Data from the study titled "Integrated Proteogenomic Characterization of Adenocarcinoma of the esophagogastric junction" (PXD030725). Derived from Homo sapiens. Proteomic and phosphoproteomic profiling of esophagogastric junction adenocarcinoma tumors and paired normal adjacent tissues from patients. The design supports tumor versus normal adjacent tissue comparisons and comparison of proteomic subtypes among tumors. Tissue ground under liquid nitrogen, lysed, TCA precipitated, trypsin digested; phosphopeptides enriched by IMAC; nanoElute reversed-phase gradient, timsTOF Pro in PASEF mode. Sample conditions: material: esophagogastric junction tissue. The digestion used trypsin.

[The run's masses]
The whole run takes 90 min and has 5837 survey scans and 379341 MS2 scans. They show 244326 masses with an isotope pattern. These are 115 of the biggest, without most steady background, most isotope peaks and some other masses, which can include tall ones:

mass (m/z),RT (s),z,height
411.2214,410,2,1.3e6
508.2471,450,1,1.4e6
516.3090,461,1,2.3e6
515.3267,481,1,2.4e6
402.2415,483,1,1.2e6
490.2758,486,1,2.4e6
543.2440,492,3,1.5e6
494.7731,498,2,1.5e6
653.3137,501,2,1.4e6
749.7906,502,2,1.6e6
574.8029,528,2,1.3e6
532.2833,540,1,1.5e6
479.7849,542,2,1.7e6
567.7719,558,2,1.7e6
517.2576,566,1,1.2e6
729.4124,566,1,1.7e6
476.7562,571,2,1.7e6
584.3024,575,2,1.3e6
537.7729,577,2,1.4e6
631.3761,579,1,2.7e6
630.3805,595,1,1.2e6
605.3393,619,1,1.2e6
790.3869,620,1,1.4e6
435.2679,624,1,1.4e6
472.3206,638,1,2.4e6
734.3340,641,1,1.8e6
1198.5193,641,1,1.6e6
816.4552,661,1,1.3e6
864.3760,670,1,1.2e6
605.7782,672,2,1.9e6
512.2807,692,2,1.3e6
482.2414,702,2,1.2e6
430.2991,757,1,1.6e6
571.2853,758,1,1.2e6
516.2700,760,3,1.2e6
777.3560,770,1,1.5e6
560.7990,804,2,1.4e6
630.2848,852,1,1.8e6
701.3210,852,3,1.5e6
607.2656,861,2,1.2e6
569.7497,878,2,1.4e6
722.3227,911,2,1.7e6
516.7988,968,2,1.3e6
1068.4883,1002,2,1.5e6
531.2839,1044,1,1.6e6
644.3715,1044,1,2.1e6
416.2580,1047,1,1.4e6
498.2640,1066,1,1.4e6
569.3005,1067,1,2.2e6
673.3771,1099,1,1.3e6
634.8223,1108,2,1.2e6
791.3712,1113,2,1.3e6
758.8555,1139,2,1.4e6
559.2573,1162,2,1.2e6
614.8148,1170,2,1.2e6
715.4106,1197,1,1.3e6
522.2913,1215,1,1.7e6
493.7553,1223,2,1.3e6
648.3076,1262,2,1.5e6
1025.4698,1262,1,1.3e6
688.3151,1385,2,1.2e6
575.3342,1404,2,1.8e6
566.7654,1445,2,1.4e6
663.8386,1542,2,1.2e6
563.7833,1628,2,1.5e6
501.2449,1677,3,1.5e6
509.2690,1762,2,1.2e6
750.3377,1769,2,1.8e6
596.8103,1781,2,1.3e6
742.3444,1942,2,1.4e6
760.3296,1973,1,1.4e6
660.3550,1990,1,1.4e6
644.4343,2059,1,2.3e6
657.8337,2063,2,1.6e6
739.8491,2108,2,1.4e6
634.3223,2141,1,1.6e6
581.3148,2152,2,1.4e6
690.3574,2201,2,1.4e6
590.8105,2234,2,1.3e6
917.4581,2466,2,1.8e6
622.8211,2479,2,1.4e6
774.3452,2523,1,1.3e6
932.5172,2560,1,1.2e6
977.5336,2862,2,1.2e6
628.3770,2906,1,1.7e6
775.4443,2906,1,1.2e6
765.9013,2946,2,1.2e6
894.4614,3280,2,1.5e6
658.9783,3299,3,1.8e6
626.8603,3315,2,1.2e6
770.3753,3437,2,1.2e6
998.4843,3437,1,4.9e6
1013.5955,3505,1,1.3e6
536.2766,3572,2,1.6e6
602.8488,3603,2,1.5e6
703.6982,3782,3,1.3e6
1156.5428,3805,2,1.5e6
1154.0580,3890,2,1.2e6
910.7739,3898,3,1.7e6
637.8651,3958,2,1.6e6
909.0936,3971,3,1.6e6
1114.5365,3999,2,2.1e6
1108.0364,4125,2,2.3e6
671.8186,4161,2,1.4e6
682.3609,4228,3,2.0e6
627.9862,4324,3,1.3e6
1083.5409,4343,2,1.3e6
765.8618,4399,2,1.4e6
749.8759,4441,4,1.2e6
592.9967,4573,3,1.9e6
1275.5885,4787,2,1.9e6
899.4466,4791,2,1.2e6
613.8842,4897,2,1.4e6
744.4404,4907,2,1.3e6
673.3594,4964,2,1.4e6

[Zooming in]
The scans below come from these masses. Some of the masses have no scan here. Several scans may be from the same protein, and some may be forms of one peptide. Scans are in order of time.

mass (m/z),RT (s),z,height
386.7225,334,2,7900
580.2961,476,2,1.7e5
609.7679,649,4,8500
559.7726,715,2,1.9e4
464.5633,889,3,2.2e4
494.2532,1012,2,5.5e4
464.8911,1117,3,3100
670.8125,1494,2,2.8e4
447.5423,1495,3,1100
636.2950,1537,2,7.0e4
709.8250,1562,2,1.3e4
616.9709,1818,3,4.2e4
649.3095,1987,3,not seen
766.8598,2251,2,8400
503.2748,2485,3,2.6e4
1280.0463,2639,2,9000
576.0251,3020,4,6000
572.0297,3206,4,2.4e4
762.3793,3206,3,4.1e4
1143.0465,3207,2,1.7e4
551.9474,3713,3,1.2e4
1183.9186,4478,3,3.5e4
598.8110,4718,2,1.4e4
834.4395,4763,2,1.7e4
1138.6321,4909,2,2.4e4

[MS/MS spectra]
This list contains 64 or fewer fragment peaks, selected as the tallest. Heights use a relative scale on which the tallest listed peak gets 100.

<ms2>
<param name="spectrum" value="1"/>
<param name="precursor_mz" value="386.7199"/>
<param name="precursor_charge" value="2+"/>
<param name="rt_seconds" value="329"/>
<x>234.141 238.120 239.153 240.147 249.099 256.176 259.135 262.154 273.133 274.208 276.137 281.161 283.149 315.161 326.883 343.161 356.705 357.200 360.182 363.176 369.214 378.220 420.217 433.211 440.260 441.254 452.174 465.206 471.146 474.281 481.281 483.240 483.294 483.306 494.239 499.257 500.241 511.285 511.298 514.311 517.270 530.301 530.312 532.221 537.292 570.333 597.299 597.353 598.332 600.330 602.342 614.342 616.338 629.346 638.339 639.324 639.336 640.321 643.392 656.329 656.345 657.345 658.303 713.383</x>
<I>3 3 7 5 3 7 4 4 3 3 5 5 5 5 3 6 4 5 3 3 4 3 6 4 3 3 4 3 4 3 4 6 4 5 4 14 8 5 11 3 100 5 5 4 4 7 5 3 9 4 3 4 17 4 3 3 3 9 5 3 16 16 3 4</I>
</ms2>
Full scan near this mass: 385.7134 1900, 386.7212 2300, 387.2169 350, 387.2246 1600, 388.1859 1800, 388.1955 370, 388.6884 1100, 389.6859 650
Marked peaks:
- 262.154: y2 +SR
- 420.217: y4 +SA
- 517.270: y5 +P
- 259.135: y5^2
- 256.176: b2 +VR
- 440.260: b4 +PS
- 511.298: b5 +A
- 598.332: b6 +S
- 499.257: y5-H2O
- 500.241: y5-NH3
- 656.345: y6-NH3
- 239.153: b2-NH3
- 483.306: a5
- 570.333: a6
- 343.161: int(PSAS)
Candidate sequences:
#1 VRPSASR (probable, 95%)

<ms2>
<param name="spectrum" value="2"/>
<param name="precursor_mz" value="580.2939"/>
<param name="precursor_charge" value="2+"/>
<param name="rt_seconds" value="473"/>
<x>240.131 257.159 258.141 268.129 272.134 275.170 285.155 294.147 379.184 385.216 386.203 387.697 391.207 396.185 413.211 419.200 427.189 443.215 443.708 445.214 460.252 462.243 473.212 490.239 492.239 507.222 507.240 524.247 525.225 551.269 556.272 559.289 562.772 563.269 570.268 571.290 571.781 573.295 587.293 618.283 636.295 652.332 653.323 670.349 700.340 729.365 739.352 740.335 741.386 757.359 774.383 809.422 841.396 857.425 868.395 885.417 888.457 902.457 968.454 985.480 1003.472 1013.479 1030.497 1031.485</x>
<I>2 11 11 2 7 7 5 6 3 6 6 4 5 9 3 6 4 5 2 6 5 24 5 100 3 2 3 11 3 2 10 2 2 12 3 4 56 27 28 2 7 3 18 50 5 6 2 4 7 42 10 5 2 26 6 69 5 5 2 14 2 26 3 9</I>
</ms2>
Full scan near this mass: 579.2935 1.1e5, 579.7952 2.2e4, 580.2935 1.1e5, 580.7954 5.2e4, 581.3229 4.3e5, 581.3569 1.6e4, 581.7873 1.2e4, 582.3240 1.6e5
Marked peaks:
- 275.170: y2 +QK
- 460.252: y4 +GQ
- 573.295: y5 +P[+15.9949]
- 670.349: y6 +P
- 741.386: y7 +A
- 888.457: y8 +F
- 1003.472: y9 +D
- 272.134: b2 +RD
- 419.200: b3 +F
- 490.239: b4 +A
- 587.293: b5 +P
- 294.147: b5^2
- 700.340: b6 +P[+15.9949]
- 757.359: b7 +G
- 379.184: b7^2
- 885.417: b8 +Q
- 443.215: b8^2
- 1013.479: b9 +Q
- 507.240: b9^2
- 257.159: y2-H2O
- 258.141: y2-NH3
- 385.216: y3-H2O
- 386.203: y3-NH3
- 556.272: y5-NH3
- 653.323: y6-NH3
- 985.480: y9-H2O
- 473.212: b4-NH3
- 570.268: b5-NH3
- 739.352: b7-H2O
- 740.335: b7-NH3
- 868.395: b8-NH3
- 391.207: a3
- 462.243: a4
- 729.365: a7
- 857.425: a8
- 571.290: precursor-H2O^2
- 571.781: precursor-NH3^2
- 268.129: int(PP[+15.9949]G)
- 396.185: int(PP[+15.9949]GQ)
- 427.189: int(P[+15.9949]GQQ)
- 524.247: int(PP[+15.9949]GQQ)
Candidate sequences:
#1 RDFAPP[+15.9949]GQQK (probable, 90%)

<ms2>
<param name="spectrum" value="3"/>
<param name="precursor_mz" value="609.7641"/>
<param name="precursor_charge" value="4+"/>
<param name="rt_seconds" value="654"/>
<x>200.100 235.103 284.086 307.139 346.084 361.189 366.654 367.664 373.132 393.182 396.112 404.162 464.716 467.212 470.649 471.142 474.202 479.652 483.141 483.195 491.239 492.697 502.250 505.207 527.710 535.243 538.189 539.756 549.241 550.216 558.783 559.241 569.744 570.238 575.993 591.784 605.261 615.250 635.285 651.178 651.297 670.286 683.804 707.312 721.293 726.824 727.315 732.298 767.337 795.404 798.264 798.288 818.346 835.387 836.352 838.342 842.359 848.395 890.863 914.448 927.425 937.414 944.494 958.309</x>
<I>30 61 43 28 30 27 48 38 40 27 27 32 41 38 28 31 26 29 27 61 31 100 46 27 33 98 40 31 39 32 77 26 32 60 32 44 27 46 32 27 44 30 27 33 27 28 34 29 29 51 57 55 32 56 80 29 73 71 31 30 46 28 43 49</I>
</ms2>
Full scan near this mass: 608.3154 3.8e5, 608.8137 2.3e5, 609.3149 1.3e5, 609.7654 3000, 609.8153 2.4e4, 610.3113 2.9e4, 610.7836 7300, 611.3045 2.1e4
Marked peaks:
- 707.312: y5
- 836.352: y6 +E
- 483.195: y7^2 +E
- 570.238: y9^2 +SS
- 670.286: y11^2 +LS
- 726.824: y12^2 +L
- 502.250: b4
- 492.697: b8^2
- 549.241: b9^2 +L
- 818.346: y6-H2O
- 474.202: y7-H2O^2
- 890.863: y15-NH3^2
- 683.804: b12-H2O^2
- 727.315: b13-H2O^2
- 605.261: precursor-H2O^4
- 346.084: int(DDD)
- 483.141: int(HDDD)
Candidate sequences:
#1 HHQVHDDDLLSSSEEEC[+57.0215]KDR (probable, 90%)

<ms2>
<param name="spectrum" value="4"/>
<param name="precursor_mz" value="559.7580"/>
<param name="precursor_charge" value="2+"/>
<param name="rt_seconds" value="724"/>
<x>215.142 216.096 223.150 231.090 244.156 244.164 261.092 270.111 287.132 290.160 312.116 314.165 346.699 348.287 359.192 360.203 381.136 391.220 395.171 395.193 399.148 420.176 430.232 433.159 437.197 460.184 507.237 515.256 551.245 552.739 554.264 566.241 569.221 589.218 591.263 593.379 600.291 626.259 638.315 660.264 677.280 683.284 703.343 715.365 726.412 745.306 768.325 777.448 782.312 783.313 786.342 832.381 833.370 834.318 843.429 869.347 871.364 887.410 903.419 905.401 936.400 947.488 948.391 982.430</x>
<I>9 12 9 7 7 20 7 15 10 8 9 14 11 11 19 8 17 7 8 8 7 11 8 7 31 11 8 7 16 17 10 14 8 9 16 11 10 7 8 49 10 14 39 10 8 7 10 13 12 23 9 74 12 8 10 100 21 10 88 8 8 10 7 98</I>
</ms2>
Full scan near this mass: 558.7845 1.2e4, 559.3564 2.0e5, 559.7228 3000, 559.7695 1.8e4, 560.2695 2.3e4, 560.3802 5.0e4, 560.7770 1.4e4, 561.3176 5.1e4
Marked peaks:
- 244.164: y2 +PK
- 359.192: y3 +D
- 430.232: y4 +A
- 703.343: y6 +LC[+57.0215]
- 832.381: y7 +E
- 903.419: y8 +A
- 216.096: b2 +SQ
- 287.132: b3 +A
- 507.237: y9-H2O^2
- 270.111: b3-NH3
- 399.148: b4-NH3
- 551.245: precursor-NH3^2
- 460.184: int(LC[+57.0215]AD)
Candidate sequences:
#1 SQAELC[+57.0215]ADPK (secure, 99%)

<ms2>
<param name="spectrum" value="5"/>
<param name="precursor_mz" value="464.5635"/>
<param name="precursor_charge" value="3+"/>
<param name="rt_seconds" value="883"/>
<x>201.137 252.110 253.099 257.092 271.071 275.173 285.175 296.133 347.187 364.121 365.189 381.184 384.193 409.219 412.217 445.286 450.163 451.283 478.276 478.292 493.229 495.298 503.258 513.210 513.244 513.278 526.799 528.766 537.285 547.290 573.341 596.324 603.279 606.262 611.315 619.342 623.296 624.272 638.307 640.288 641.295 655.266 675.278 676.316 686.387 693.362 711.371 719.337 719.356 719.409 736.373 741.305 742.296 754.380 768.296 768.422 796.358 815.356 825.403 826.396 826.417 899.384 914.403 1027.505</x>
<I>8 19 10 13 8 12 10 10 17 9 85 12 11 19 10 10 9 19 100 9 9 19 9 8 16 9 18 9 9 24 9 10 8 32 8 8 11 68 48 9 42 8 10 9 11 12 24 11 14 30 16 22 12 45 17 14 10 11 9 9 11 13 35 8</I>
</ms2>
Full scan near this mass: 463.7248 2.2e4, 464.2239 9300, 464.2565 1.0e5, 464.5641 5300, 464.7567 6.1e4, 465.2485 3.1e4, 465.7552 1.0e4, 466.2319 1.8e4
Marked peaks:
- 513.244: y4
- 641.295: y5 +Q
- 754.380: y6 +L
- 914.403: y7 +C[+57.0215]
- 1027.505: y8 +I
- 252.110: b2 +HN
- 365.189: b3 +I
- 478.276: b4 +I
- 638.307: b5 +C[+57.0215]
- 623.296: b10^2
- 381.184: y3-H2O
- 624.272: y5-NH3
- 736.373: y6-H2O
- 347.187: b3-H2O
Candidate sequences:
#1 HNIIC[+57.0215]LQNDHK (secure, 99%)

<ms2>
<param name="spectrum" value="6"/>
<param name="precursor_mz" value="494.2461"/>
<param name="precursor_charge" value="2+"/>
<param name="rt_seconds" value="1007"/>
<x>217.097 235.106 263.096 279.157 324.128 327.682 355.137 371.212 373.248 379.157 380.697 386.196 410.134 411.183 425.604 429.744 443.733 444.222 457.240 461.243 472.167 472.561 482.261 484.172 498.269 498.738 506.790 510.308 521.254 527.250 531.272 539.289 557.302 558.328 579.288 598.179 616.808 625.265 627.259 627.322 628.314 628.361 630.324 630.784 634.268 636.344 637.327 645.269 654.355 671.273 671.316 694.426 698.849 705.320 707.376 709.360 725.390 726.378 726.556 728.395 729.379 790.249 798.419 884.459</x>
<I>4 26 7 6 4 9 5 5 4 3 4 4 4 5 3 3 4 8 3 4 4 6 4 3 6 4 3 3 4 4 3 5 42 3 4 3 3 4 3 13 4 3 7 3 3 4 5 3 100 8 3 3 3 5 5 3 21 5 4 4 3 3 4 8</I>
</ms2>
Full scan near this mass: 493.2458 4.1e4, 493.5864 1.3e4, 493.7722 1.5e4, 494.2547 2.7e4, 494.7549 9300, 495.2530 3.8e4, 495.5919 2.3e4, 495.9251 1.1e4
Marked peaks:
- 557.302: y5
- 279.157: y5^2
- 654.355: y6 +P
- 327.682: y6^2
- 725.390: y7 +A
- 386.196: y3-NH3
- 637.327: y6-NH3
- 235.106: a2
Candidate sequences:
#1 DFAPPGQQK (probable, 90%)

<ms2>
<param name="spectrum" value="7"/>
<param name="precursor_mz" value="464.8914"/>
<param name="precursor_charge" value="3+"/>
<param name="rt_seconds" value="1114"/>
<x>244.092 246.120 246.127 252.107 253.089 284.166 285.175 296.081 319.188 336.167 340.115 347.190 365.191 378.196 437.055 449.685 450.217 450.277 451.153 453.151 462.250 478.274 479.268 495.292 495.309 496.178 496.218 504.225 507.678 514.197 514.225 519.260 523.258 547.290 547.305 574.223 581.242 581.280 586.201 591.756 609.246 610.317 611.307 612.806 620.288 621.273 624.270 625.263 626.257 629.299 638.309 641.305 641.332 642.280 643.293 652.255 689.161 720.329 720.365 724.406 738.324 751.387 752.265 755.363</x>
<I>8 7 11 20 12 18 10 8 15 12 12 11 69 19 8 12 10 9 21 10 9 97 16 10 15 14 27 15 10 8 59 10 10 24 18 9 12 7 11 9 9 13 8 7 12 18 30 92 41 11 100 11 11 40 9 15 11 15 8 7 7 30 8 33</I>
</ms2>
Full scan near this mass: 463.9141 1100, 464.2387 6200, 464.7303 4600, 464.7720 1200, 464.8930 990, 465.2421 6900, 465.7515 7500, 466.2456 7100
Relative to scan 5, the neutral mass is about 0.98 Da heavier. Recurring here: scan 5's b2, b3, b4 and b5. Shifted by that mass: scan 5's y4 to 514.225, y5 to 642.280, y6 to 755.363.
Marked peaks:
- 284.166: y2 +HK
- 514.225: y4 +N[+0.9840]D
- 642.280: y5 +Q
- 755.363: y6 +L
- 252.107: b2 +HN
- 365.191: b3 +I
- 478.274: b4 +I
- 638.309: b5 +C[+57.0215]
- 751.387: b6 +L
- 624.270: y5-H2O
- 449.685: y7-NH3^2
- 620.288: b5-H2O
- 621.273: b5-NH3
- 450.277: a4
- 244.092: int(QN[+0.9840])
- 496.178: int(QN[+0.9840]DH)
Candidate sequences:
#1 HNIIC[+57.0215]LQN[+0.9840]DHK (favoured, 65%)
#2 other (outside chance, 35%)

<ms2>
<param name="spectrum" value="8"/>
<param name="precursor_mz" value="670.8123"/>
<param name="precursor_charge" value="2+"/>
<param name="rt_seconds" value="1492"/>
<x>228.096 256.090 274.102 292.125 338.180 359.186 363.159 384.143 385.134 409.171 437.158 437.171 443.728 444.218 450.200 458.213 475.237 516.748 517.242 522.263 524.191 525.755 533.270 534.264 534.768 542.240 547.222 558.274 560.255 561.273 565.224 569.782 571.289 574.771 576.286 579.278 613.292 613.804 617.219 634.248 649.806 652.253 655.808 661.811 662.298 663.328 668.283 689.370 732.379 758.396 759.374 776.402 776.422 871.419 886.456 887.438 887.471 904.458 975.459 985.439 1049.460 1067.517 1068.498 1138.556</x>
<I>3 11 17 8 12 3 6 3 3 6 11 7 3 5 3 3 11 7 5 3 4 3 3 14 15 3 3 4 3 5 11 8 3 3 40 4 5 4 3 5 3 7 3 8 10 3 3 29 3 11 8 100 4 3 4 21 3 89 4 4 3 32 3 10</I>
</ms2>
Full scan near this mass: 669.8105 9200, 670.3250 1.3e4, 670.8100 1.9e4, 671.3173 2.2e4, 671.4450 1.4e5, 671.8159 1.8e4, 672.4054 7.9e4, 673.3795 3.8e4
Marked peaks:
- 338.180: y2 +YR
- 475.237: y3 +H
- 576.286: y4 +T
- 689.370: y5 +I
- 776.402: y6 +S
- 904.458: y7 +Q
- 1067.517: y8 +Y
- 534.264: y8^2
- 1138.556: y9 +A
- 569.782: y9^2
- 613.292: y10^2 +S
- 274.102: b3 +DSA
- 565.224: b5 +YQ
- 652.253: b6 +S
- 458.213: y3-NH3
- 558.274: y4-H2O
- 758.396: y6-H2O
- 759.374: y6-NH3
- 886.456: y7-H2O
- 887.438: y7-NH3
- 443.728: y7-H2O^2
- 444.218: y7-NH3^2
- 525.755: y8-NH3^2
- 561.273: y9-NH3^2
- 256.090: b3-H2O
- 634.248: b6-H2O
- 985.439: b9-H2O
- 661.811: precursor-H2O^2
- 662.298: precursor-NH3^2
- 292.125: int(YQ)
- 534.768: y8^2 M+1
Candidate sequences:
#1 DSAYQSITHYR (secure, 99%)

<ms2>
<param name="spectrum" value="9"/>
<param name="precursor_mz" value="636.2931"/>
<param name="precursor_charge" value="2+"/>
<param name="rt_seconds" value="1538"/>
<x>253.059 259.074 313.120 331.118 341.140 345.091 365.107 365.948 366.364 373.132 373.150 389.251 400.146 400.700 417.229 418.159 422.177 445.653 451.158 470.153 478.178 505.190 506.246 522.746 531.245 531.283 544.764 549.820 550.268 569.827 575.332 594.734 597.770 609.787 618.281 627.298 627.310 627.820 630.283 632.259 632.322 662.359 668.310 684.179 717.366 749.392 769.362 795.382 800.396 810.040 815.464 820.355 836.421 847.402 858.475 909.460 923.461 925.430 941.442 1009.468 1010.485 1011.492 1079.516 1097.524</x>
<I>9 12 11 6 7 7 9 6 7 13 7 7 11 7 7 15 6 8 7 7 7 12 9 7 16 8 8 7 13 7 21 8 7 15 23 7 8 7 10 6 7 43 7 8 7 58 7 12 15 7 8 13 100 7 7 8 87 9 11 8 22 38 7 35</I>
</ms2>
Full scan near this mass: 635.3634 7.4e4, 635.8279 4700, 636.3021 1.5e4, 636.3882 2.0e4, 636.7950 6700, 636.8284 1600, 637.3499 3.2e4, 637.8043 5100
Marked peaks:
- 389.251: y3 +LTR
- 575.332: y4 +W
- 662.359: y5 +S
- 749.392: y6 +S
- 836.421: y7 +S
- 923.461: y8 +S
- 1010.485: y9 +S
- 1097.524: y10 +S
- 1079.516: y10-H2O
- 331.118: b4-H2O
- 418.159: b5-H2O
- 505.190: b6-H2O
- 627.298: precursor-H2O^2
Candidate sequences:
#1 SSSSSSSSWLTR (secure, 99%)

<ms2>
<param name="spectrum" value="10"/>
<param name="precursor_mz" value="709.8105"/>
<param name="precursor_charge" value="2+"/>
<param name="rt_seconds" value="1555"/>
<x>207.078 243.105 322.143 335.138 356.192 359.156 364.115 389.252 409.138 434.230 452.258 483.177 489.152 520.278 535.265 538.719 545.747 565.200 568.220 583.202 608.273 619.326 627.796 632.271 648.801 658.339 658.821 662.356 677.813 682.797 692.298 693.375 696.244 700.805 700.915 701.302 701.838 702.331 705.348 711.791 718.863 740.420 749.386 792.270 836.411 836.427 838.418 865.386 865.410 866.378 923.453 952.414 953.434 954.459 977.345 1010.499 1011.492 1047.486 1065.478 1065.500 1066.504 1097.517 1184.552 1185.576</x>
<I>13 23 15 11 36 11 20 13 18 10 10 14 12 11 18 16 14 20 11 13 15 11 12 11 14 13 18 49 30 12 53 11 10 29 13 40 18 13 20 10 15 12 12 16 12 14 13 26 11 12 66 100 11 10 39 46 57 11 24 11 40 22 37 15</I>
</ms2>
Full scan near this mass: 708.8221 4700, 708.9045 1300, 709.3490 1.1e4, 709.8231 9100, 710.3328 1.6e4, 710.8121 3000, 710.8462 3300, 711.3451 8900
Relative to scan 9, the neutral mass is about 147.03 Da heavier. The peaks in common include scan 9's y3, y5, y6, y7, y8, y9 and y10.
Marked peaks:
- 389.252: y3 +LTR
- 662.356: y5 +SW
- 749.386: y6 +S
- 836.427: y7 +S
- 923.453: y8 +S
- 1010.499: y9 +S
- 1097.517: y10 +S
- 1184.552: y11 +S
- 409.138: b4
- 583.202: b6 +SS
- 565.200: b6-H2O
- 207.078: a2
- 677.813: precursor-CH4SO^2
- 700.805: precursor-H2O^2
- 701.302: precursor-NH3^2
Candidate sequences:
#1 M[+15.9949]SSSSSSSSWLTR (secure, 99%)

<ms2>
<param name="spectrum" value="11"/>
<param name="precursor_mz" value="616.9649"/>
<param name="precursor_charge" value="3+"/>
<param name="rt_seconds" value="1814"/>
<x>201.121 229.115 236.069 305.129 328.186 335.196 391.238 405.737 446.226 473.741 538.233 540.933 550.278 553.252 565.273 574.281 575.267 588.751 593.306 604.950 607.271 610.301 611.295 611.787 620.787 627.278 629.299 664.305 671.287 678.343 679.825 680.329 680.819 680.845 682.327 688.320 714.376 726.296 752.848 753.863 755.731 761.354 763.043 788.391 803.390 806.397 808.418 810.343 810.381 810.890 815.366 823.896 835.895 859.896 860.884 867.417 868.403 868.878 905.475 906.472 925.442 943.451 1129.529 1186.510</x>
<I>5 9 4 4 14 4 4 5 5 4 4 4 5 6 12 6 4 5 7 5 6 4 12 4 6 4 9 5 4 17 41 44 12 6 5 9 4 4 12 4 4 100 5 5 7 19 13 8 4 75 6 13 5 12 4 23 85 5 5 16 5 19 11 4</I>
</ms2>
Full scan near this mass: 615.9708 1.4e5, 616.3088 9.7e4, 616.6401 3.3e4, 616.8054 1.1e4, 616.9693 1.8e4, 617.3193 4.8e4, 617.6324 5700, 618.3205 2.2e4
Marked peaks:
- 335.196: y3 +STK
- 550.278: y5 +SQ
- 678.343: y6 +Q
- 806.397: y7 +Q
- 943.451: y8 +H
- 1129.529: y9 +W
- 565.273: y9^2
- 629.299: y10^2 +Q
- 679.825: y11^2 +T
- 761.354: y12^2 +Y
- 810.890: y13^2 +V
- 868.403: y14^2 +D
- 229.115: b2 +LD
- 328.186: b3 +V
- 446.226: y4-NH3
- 788.391: y7-H2O
- 925.442: y8-H2O
- 620.787: y10-NH3^2
- 752.848: y12-NH3^2
- 859.896: y14-NH3^2
- 574.281: b5-H2O
- 201.121: a2
- 611.295: precursor-NH3^3
- 553.252: int(TQWH)
- 680.329: y11^2 M+1
Candidate sequences:
#1 LDVYTQWHQQSQSTK (secure, 99%)

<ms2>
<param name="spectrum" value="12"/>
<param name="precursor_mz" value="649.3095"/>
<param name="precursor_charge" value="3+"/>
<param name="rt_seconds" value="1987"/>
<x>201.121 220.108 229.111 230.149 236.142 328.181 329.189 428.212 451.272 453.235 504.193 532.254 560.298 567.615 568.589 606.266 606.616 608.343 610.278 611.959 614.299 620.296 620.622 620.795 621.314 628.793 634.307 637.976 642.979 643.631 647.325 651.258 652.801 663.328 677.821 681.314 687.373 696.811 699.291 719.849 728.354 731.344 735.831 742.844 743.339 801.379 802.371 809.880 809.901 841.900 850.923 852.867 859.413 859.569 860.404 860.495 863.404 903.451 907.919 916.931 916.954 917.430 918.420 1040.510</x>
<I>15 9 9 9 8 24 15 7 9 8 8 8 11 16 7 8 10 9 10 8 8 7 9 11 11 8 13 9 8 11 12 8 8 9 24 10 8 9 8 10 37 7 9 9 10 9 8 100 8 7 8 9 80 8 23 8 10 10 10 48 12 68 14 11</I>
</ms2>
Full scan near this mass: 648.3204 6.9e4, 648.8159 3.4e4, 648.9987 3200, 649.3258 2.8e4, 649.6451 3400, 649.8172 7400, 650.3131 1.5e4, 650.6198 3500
Relative to scan 11, this peptide measures about 97.03 Da heavier. Shared peaks include scan 11's b3. Moved by the same mass, divided by the ion's charge: that scan's y5 to 647.325 (y6 here), y7 to 903.451 (y8 here), y10^2 to 677.821 (y11^2 here), y11^2 to 728.354 (y12^2 here), y12^2 to 809.880 (y13^2 here).
Marked peaks:
- 560.298: y5
- 647.325: y6 +S
- 903.451: y8 +QQ
- 1040.510: y9 +H
- 677.821: y11^2 +QW
- 728.354: y12^2 +T
- 809.880: y13^2 +Y
- 859.413: y14^2 +V
- 916.931: y15^2 +D
- 328.181: b3 +LDV
- 801.379: b13^2
- 719.849: y12-NH3^2
- 907.919: y15-H2O^2
- 201.121: a2
- 643.631: precursor-NH3^3
- 230.149: int(TK)
- 917.430: y15^2 M+1
Candidate sequences:
#1 LDVYTQWHQQSQSTKP (secure, 99%)

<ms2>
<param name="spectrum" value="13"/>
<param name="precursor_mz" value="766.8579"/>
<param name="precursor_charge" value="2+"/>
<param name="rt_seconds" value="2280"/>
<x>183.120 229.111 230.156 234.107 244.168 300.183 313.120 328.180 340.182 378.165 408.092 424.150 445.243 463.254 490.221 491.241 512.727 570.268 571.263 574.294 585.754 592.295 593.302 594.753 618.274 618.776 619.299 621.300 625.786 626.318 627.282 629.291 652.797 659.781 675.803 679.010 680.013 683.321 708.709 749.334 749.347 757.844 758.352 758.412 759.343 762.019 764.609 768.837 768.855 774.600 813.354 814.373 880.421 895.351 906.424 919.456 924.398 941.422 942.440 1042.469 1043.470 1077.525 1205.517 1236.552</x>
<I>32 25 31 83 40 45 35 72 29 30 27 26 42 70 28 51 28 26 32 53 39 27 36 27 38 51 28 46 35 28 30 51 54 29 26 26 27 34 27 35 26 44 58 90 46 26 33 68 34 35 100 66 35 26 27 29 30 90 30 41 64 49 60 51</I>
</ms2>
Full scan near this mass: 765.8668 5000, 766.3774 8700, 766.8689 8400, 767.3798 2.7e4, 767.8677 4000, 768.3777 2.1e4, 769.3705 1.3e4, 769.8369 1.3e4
Compared with scan 11, this peptide measures about 316.17 Da lighter. Recurring here: that scan's b2 and b3. Moved by the same mass, divided by the ion's charge: that scan's y5 to 234.107 (y2 here), y7 to 490.221 (y4 here), y8 to 627.282 (y5 here), y9 to 813.354 (y6 here), y13^2 to 652.797 (y10^2 here).
Marked peaks:
- 234.107: y2 +SQ
- 490.221: y4 +QQ
- 627.282: y5 +H
- 813.354: y6 +W
- 941.422: y7 +Q
- 1042.469: y8 +T
- 1205.517: y9 +Y
- 652.797: y10^2 +V
- 229.111: b2 +LD
- 328.180: b3 +V
- 491.241: b4 +Y
- 592.295: b5 +T
- 906.424: b7 +QW
- 1043.470: b8 +H
- 924.398: y7-NH3
- 512.727: y8-H2O^2
- 594.753: y9-NH3^2
- 574.294: b5-H2O
- 300.183: a3
- 463.254: a4
- 757.844: precursor-H2O^2
- 758.352: precursor-NH3^2
- 378.165: int(DVY)
Candidate sequences:
#1 LDVYTQWHQQSQ (secure, 99%)

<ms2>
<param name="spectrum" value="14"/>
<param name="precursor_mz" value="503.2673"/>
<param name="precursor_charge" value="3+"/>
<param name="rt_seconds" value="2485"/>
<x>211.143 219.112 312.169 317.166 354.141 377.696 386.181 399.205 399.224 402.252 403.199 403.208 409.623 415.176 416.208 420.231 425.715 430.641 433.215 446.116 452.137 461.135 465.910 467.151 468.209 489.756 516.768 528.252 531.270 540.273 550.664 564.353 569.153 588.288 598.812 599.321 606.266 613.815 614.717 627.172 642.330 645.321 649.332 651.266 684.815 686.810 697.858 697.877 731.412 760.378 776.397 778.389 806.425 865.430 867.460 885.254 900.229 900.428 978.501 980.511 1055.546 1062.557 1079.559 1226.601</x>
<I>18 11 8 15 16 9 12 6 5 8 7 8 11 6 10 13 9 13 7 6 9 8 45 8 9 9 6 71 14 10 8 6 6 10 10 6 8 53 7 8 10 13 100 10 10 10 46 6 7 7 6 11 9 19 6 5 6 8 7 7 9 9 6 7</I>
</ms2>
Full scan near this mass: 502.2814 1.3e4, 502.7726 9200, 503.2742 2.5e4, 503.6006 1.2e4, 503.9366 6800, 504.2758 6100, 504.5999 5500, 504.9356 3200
Marked peaks:
- 399.205: y3 +SHR
- 528.252: y4 +E
- 778.389: y6 +HL
- 865.430: y7 +S
- 433.215: y7^2
- 978.501: y8 +L
- 489.756: y8^2
- 1079.559: y9 +T
- 540.273: y9^2
- 1226.601: y10 +F
- 613.815: y10^2
- 649.332: y11^2 +A
- 697.858: y12^2 +P
- 211.143: b2 +LP
- 867.460: b8
- 598.812: b11^2 +LES
- 312.169: y5-H2O^2
- 760.378: y6-H2O
- 531.270: y9-H2O^2
- 219.112: int(AF)
- 354.141: int(ESH)
Candidate sequences:
#1 LPAFTLSHLESHR (secure, 99%)

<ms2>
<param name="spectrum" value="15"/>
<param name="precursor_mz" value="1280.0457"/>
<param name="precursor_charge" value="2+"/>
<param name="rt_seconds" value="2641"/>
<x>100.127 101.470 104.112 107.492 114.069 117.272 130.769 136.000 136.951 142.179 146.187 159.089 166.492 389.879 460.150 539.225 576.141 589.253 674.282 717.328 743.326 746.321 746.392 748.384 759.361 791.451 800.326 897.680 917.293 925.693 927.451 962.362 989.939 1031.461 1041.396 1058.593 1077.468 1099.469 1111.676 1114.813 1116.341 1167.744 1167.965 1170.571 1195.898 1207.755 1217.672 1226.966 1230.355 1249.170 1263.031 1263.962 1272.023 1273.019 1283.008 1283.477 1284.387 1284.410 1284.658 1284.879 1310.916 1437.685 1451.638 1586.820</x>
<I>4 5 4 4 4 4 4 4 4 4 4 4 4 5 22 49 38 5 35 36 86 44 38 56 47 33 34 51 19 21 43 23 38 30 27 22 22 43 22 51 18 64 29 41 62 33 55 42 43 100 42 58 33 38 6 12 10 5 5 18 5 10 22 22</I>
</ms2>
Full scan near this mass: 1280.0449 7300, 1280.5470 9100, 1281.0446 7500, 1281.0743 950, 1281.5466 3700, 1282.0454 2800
Marked peaks:
- 746.392: y6
- 460.150: b4
- 674.282: b6 +TL
- 1031.461: b10
Candidate sequences:
#1 PSDC[+57.0215]TLASAQC[+57.0215]NEYSEEEELVK (uncertain, 60%)
#2 other (uncertain, 40%)

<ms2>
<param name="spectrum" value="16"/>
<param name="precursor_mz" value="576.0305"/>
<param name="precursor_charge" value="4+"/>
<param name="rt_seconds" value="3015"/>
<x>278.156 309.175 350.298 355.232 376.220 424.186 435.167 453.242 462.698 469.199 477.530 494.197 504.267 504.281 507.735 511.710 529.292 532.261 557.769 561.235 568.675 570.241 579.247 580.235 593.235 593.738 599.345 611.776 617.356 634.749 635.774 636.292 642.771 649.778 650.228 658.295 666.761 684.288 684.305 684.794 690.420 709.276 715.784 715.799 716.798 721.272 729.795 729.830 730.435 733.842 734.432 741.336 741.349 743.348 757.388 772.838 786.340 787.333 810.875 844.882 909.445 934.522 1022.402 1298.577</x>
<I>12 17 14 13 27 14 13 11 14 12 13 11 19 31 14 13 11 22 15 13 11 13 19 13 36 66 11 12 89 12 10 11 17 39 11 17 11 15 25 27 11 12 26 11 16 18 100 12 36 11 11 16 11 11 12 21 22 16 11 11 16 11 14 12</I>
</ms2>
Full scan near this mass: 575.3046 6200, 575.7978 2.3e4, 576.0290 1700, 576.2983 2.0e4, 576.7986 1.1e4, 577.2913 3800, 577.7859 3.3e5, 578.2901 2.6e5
Marked peaks:
- 376.220: y4
- 504.281: y5 +Q
- 617.356: y6 +I
- 730.435: y7 +L
- 1022.402: b9
- 511.710: b9^2
- 593.235: b10^2 +Y
- 1298.577: b11 +I
- 649.778: b11^2
- 729.795: b12^2 +C[+57.0215]
- 786.340: b13^2 +L
- 599.345: y6-H2O
- 721.272: b12-NH3^2
- 355.232: int(LIQ)
Candidate sequences:
#1 VSM[+15.9949]HQDNHGYIC[+57.0215]LLIQGATK (probable, 90%)

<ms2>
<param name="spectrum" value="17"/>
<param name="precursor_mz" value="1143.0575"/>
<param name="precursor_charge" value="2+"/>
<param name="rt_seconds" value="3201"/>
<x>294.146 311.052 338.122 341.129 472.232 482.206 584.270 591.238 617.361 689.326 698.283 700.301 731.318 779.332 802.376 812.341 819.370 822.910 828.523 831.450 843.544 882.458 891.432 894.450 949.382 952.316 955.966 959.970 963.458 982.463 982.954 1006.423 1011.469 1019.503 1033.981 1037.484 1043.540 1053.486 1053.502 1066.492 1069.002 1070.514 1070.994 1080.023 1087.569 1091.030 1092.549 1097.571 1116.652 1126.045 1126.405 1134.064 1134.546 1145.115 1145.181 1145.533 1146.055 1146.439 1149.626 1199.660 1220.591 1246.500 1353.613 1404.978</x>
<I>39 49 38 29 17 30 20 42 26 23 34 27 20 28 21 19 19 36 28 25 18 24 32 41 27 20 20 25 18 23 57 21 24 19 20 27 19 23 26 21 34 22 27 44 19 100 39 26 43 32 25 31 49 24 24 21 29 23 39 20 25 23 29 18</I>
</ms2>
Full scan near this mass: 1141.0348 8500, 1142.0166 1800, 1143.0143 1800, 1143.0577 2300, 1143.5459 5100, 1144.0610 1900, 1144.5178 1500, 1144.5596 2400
Marked peaks:
- 617.361: y6
- 843.544: y8 +LL
- 1116.652: y10 +IC[+57.0215]
- 698.283: b6
- 812.341: b7 +N
- 949.382: b8 +H
- 1006.423: b9 +G
- 891.432: b15^2
- 1019.503: b18^2 +QGA
- 1134.064: precursor-H2O^2
- 1134.546: precursor-NH3^2
Candidate sequences:
#1 VSMHQDNHGYIC[+57.0215]LLIQGATK (probable, 90%)

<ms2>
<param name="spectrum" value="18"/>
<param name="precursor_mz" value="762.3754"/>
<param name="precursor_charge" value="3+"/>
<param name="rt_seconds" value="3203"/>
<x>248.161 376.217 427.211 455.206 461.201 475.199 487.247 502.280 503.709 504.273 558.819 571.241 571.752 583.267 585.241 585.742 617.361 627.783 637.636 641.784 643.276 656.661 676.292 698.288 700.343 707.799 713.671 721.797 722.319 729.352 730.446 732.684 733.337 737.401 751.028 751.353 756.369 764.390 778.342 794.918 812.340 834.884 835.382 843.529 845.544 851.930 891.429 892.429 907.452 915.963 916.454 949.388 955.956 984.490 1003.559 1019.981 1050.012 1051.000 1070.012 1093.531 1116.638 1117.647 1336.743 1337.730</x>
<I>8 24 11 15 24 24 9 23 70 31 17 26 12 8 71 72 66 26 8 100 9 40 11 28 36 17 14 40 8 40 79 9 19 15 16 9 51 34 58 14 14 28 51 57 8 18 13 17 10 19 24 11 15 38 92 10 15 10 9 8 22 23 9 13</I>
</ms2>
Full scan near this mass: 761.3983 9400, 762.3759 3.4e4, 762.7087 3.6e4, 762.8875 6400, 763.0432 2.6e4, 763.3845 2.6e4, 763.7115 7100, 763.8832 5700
Same neutral mass as scan 17, at another charge and at about the same time. Recurring here: scan 17's b6, b7, b8, b15^2, y6, y8 and y10.
Marked peaks:
- 248.161: y2 +TK
- 376.217: y4 +GA
- 504.273: y5 +Q
- 617.361: y6 +I
- 730.446: y7 +L
- 843.529: y8 +L
- 1003.559: y9 +C[+57.0215]
- 502.280: y9^2
- 1116.638: y10 +I
- 558.819: y10^2
- 1336.743: y12 +GY
- 737.401: y13^2 +H
- 851.930: y15^2 +DN
- 915.963: y16^2 +Q
- 984.490: y17^2 +H
- 656.661: y17^3
- 1050.012: y18^2 +M
- 700.343: y18^3
- 1093.531: y19^2 +S
- 729.352: y19^3
- 455.206: b4
- 583.267: b5 +Q
- 698.288: b6 +D
- 812.340: b7 +N
- 949.388: b8 +H
- 475.199: b8^2
- 503.709: b9^2 +G
- 585.241: b10^2 +Y
- 641.784: b11^2 +I
- 721.797: b12^2 +C[+57.0215]
- 778.342: b13^2 +L
- 834.884: b14^2 +L
- 891.429: b15^2 +I
- 1070.012: b19^2
- 487.247: y5-NH3
- 907.452: y16-NH3^2
- 427.211: a4
- 756.369: precursor-H2O^3
- 585.742: b10^2 M+1
- 835.382: b14^2 M+1
- 1117.647: y10 M+1
Candidate sequences:
#1 VSMHQDNHGYIC[+57.0215]LLIQGATK (secure, 99%)

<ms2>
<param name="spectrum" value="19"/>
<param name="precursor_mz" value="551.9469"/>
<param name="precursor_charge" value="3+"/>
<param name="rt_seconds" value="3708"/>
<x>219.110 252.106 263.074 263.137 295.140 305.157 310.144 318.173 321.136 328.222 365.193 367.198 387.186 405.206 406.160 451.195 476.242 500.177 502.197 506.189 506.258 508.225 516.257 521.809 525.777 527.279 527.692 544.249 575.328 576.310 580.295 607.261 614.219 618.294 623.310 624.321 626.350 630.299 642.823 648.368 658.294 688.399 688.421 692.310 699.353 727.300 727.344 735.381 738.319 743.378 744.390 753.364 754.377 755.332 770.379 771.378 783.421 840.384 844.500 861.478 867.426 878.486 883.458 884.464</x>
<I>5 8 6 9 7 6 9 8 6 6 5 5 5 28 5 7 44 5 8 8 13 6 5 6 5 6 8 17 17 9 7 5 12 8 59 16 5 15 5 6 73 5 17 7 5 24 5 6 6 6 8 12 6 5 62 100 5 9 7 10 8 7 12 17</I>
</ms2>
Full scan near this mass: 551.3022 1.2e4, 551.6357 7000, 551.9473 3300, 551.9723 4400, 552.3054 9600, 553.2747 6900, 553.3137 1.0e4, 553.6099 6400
Marked peaks:
- 318.173: y4
- 405.206: y5 +S
- 476.242: y6 +A
- 623.310: y7 +F
- 770.379: y8 +F
- 883.458: y9 +L
- 544.249: b5
- 658.294: b6 +N
- 771.378: b7 +L
- 884.464: b8 +L
- 754.377: b15^2
- 699.353: y14-H2O^2
- 321.136: b6-NH3^2
- 753.364: b7-H2O
- 867.426: b8-NH3
- 516.257: a5
- 630.299: a6
- 743.378: a7
- 219.110: int(FA)
Candidate sequences:
#1 THAAYNLLFFASGGGK (secure, 99%)

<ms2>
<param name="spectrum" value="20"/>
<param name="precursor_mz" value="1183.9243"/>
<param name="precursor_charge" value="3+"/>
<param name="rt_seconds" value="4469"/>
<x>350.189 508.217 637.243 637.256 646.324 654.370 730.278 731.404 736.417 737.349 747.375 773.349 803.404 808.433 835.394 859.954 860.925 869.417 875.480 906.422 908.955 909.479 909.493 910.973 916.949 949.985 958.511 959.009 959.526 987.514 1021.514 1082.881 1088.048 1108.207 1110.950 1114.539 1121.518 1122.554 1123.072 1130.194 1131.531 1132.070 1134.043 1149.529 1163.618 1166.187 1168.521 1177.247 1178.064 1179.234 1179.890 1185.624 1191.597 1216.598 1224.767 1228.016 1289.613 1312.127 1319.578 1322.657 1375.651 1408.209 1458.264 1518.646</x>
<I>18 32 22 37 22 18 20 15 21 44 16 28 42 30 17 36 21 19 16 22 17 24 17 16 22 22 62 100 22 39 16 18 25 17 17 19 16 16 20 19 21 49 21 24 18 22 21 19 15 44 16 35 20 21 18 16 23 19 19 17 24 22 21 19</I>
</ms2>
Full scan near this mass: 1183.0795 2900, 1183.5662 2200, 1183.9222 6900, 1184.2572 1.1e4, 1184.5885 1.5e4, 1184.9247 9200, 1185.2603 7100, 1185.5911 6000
Marked peaks: none
Candidate sequences: no peptide assigned

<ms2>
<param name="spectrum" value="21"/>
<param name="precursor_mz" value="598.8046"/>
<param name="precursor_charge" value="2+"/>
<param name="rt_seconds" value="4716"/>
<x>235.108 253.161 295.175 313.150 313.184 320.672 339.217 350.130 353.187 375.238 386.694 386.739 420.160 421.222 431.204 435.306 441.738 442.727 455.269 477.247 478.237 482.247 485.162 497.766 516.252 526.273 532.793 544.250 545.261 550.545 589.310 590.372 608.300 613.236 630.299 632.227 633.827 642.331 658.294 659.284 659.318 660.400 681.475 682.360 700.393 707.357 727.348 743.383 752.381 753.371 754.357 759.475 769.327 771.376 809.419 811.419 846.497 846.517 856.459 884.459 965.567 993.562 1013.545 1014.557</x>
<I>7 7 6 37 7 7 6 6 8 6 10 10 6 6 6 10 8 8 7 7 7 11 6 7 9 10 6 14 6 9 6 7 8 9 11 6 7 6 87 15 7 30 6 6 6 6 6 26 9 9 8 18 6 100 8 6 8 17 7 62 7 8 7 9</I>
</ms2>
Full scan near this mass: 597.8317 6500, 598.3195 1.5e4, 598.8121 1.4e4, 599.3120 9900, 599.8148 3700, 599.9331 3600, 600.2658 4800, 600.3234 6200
Compared with scan 19, this peptide measures about 457.22 Da lighter. The peaks in common include that scan's b5, b6, b7 and b8. Shifted by that mass: that scan's y8 to 313.150 (y2 here).
Marked peaks:
- 313.150: y2 +FF
- 544.250: b5
- 658.294: b6 +N
- 771.376: b7 +L
- 884.459: b8 +L
- 753.371: b7-H2O
- 754.357: b7-NH3
- 516.252: a5
- 630.299: a6
- 743.383: a7
- 856.459: a8
- 235.108: int(AY)
Candidate sequences:
#1 THAAYNLLFF (uncertain, 60%)
#2 other (uncertain, 40%)

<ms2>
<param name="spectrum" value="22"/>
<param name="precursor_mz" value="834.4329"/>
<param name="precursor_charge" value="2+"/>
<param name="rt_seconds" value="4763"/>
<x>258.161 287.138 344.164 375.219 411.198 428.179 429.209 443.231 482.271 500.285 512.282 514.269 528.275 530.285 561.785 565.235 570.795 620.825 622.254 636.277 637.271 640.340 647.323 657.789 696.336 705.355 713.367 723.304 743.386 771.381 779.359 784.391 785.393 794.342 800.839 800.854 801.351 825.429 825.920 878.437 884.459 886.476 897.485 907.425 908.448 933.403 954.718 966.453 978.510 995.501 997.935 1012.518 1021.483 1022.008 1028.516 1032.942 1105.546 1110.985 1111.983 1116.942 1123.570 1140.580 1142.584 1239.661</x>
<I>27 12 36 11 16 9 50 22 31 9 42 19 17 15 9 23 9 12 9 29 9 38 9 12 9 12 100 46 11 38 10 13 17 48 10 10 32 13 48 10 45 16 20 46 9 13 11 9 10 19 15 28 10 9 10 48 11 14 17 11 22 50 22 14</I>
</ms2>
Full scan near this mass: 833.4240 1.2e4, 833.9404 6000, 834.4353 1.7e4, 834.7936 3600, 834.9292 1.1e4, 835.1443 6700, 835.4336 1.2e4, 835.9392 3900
Marked peaks:
- 375.219: y3 +LDK
- 512.282: y4 +H
- 640.340: y5 +Q
- 771.381: y6 +M
- 884.459: y7 +L
- 1012.518: y8 +Q
- 1140.580: y9 +Q
- 570.795: y9^2
- 1239.661: y10 +V
- 713.367: y11^2 +W
- 429.209: b3 +ELW
- 528.275: b4 +V
- 784.391: b6 +QQ
- 897.485: b7 +L
- 1028.516: b8 +M
- 647.323: b10^2 +QH
- 995.501: y8-NH3
- 1123.570: y9-NH3
- 561.785: y9-H2O^2
- 411.198: b3-H2O
- 500.285: a4
- 825.429: precursor-H2O^2
- 825.920: precursor-NH3^2
Candidate sequences:
#1 ELWVQQLMQHLDK (secure, 99%)

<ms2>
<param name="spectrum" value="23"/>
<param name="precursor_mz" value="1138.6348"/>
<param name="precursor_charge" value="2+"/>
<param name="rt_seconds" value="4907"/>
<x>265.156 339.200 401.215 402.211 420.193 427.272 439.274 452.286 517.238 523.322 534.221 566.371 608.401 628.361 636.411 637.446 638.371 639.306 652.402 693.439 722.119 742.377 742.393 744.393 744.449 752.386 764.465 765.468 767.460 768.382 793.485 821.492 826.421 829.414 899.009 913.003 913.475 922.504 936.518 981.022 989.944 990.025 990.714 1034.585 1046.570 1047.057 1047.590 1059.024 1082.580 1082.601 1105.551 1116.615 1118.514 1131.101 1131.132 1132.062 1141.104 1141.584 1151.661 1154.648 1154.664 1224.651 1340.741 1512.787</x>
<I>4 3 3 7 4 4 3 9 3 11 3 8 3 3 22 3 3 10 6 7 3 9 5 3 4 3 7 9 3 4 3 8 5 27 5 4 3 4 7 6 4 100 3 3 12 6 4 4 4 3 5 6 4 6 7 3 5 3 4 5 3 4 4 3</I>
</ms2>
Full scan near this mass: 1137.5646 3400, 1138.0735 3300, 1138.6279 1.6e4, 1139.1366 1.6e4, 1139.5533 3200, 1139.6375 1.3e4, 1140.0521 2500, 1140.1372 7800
Marked peaks:
- 401.215: y3 +PER
- 742.377: y6 +NLN
- 829.414: y7 +S
- 1154.648: y10 +LLV
- 1340.741: y12 +SV
- 452.286: b5
- 636.411: b7 +LA
- 693.439: b8 +G
- 764.465: b9 +A
- 821.492: b10 +G
- 981.022: y20-NH3^2
- 339.200: int(AIPG)
- 765.468: b9 M+1
Candidate sequences:
#1 IAIPGLAGAGNSVLLVSNLNPER isolated at M+1 (probable, 85%)
#2 other (outside chance, 15%)

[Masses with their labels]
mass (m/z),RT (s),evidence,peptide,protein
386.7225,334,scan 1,VRPSASR,PALLD
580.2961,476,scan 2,RDFAPP[+15.9949]GQQK,TMEM109
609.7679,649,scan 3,HHQVHDDDLLSSSEEEC[+57.0215]KDR,EMD
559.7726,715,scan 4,SQAELC[+57.0215]ADPK,CCL21
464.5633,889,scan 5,HNIIC[+57.0215]LQNDHK,PSMD9
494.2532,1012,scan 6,DFAPPGQQK,TMEM109
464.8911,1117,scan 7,HNIIC[+57.0215]LQN[+0.9840]DHK (uncertain),"PSMD9, if the peptide is right"
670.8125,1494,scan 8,DSAYQSITHYR,EMD
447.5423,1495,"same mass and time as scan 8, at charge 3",DSAYQSITHYR,EMD
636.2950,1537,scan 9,SSSSSSSSWLTR,EMD
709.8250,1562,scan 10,M[+15.9949]SSSSSSSSWLTR,EMD
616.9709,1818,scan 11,LDVYTQWHQQSQSTK,PALLD
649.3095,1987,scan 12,LDVYTQWHQQSQSTKP,PALLD
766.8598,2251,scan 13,LDVYTQWHQQSQ,PALLD
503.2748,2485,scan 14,LPAFTLSHLESHR,NCLN
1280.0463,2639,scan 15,PSDC[+57.0215]TLASAQC[+57.0215]NEYSEEEELVK (uncertain),"DHX30, if the peptide is right"
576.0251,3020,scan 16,VSM[+15.9949]HQDNHGYIC[+57.0215]LLIQGATK,PALLD
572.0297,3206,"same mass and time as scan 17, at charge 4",VSMHQDNHGYIC[+57.0215]LLIQGATK,PALLD
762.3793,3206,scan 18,VSMHQDNHGYIC[+57.0215]LLIQGATK,PALLD
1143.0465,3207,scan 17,VSMHQDNHGYIC[+57.0215]LLIQGATK,PALLD
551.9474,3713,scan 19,THAAYNLLFFASGGGK,NCLN
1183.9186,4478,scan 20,not assigned,-
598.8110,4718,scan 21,THAAYNLLFF (uncertain),"NCLN, if the peptide is right"
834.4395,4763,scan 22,ELWVQQLMQHLDK,CCL21
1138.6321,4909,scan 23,IAIPGLAGAGNSVLLVSNLNPER isolated at M+1,PTBP1

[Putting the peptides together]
- Scans 1, 11, 12, 13, 16, 17 and 18: 5 peptides of Palladin (PALLD, Q8WX93). These scans cover residues 1281-1300, 1323-1338 and 1341-1347 of its 1383 residues.
- Scans 2 and 6: 2 peptides of Voltage-gated monoatomic cation channel TMEM109 (TMEM109, Q9BVC6). These scans cover residues 37-46 of its 243 residues.
- Scans 3, 8, 9 and 10: 4 peptides of Emerin (EMD, P50402). These scans cover residues 131-150, 158-168 and 191-203 of its 254 residues.
- Scans 4 and 22: 2 peptides of C-C motif chemokine 21 (CCL21, O00585). These scans cover residues 70-92 of its 134 residues.
- Scans 14 and 19: 2 peptides of BOS complex subunit NCLN (NCLN, Q969V3). These scans cover residues 264-279 and 380-392 of its 563 residues. Scan 21 may belong here too.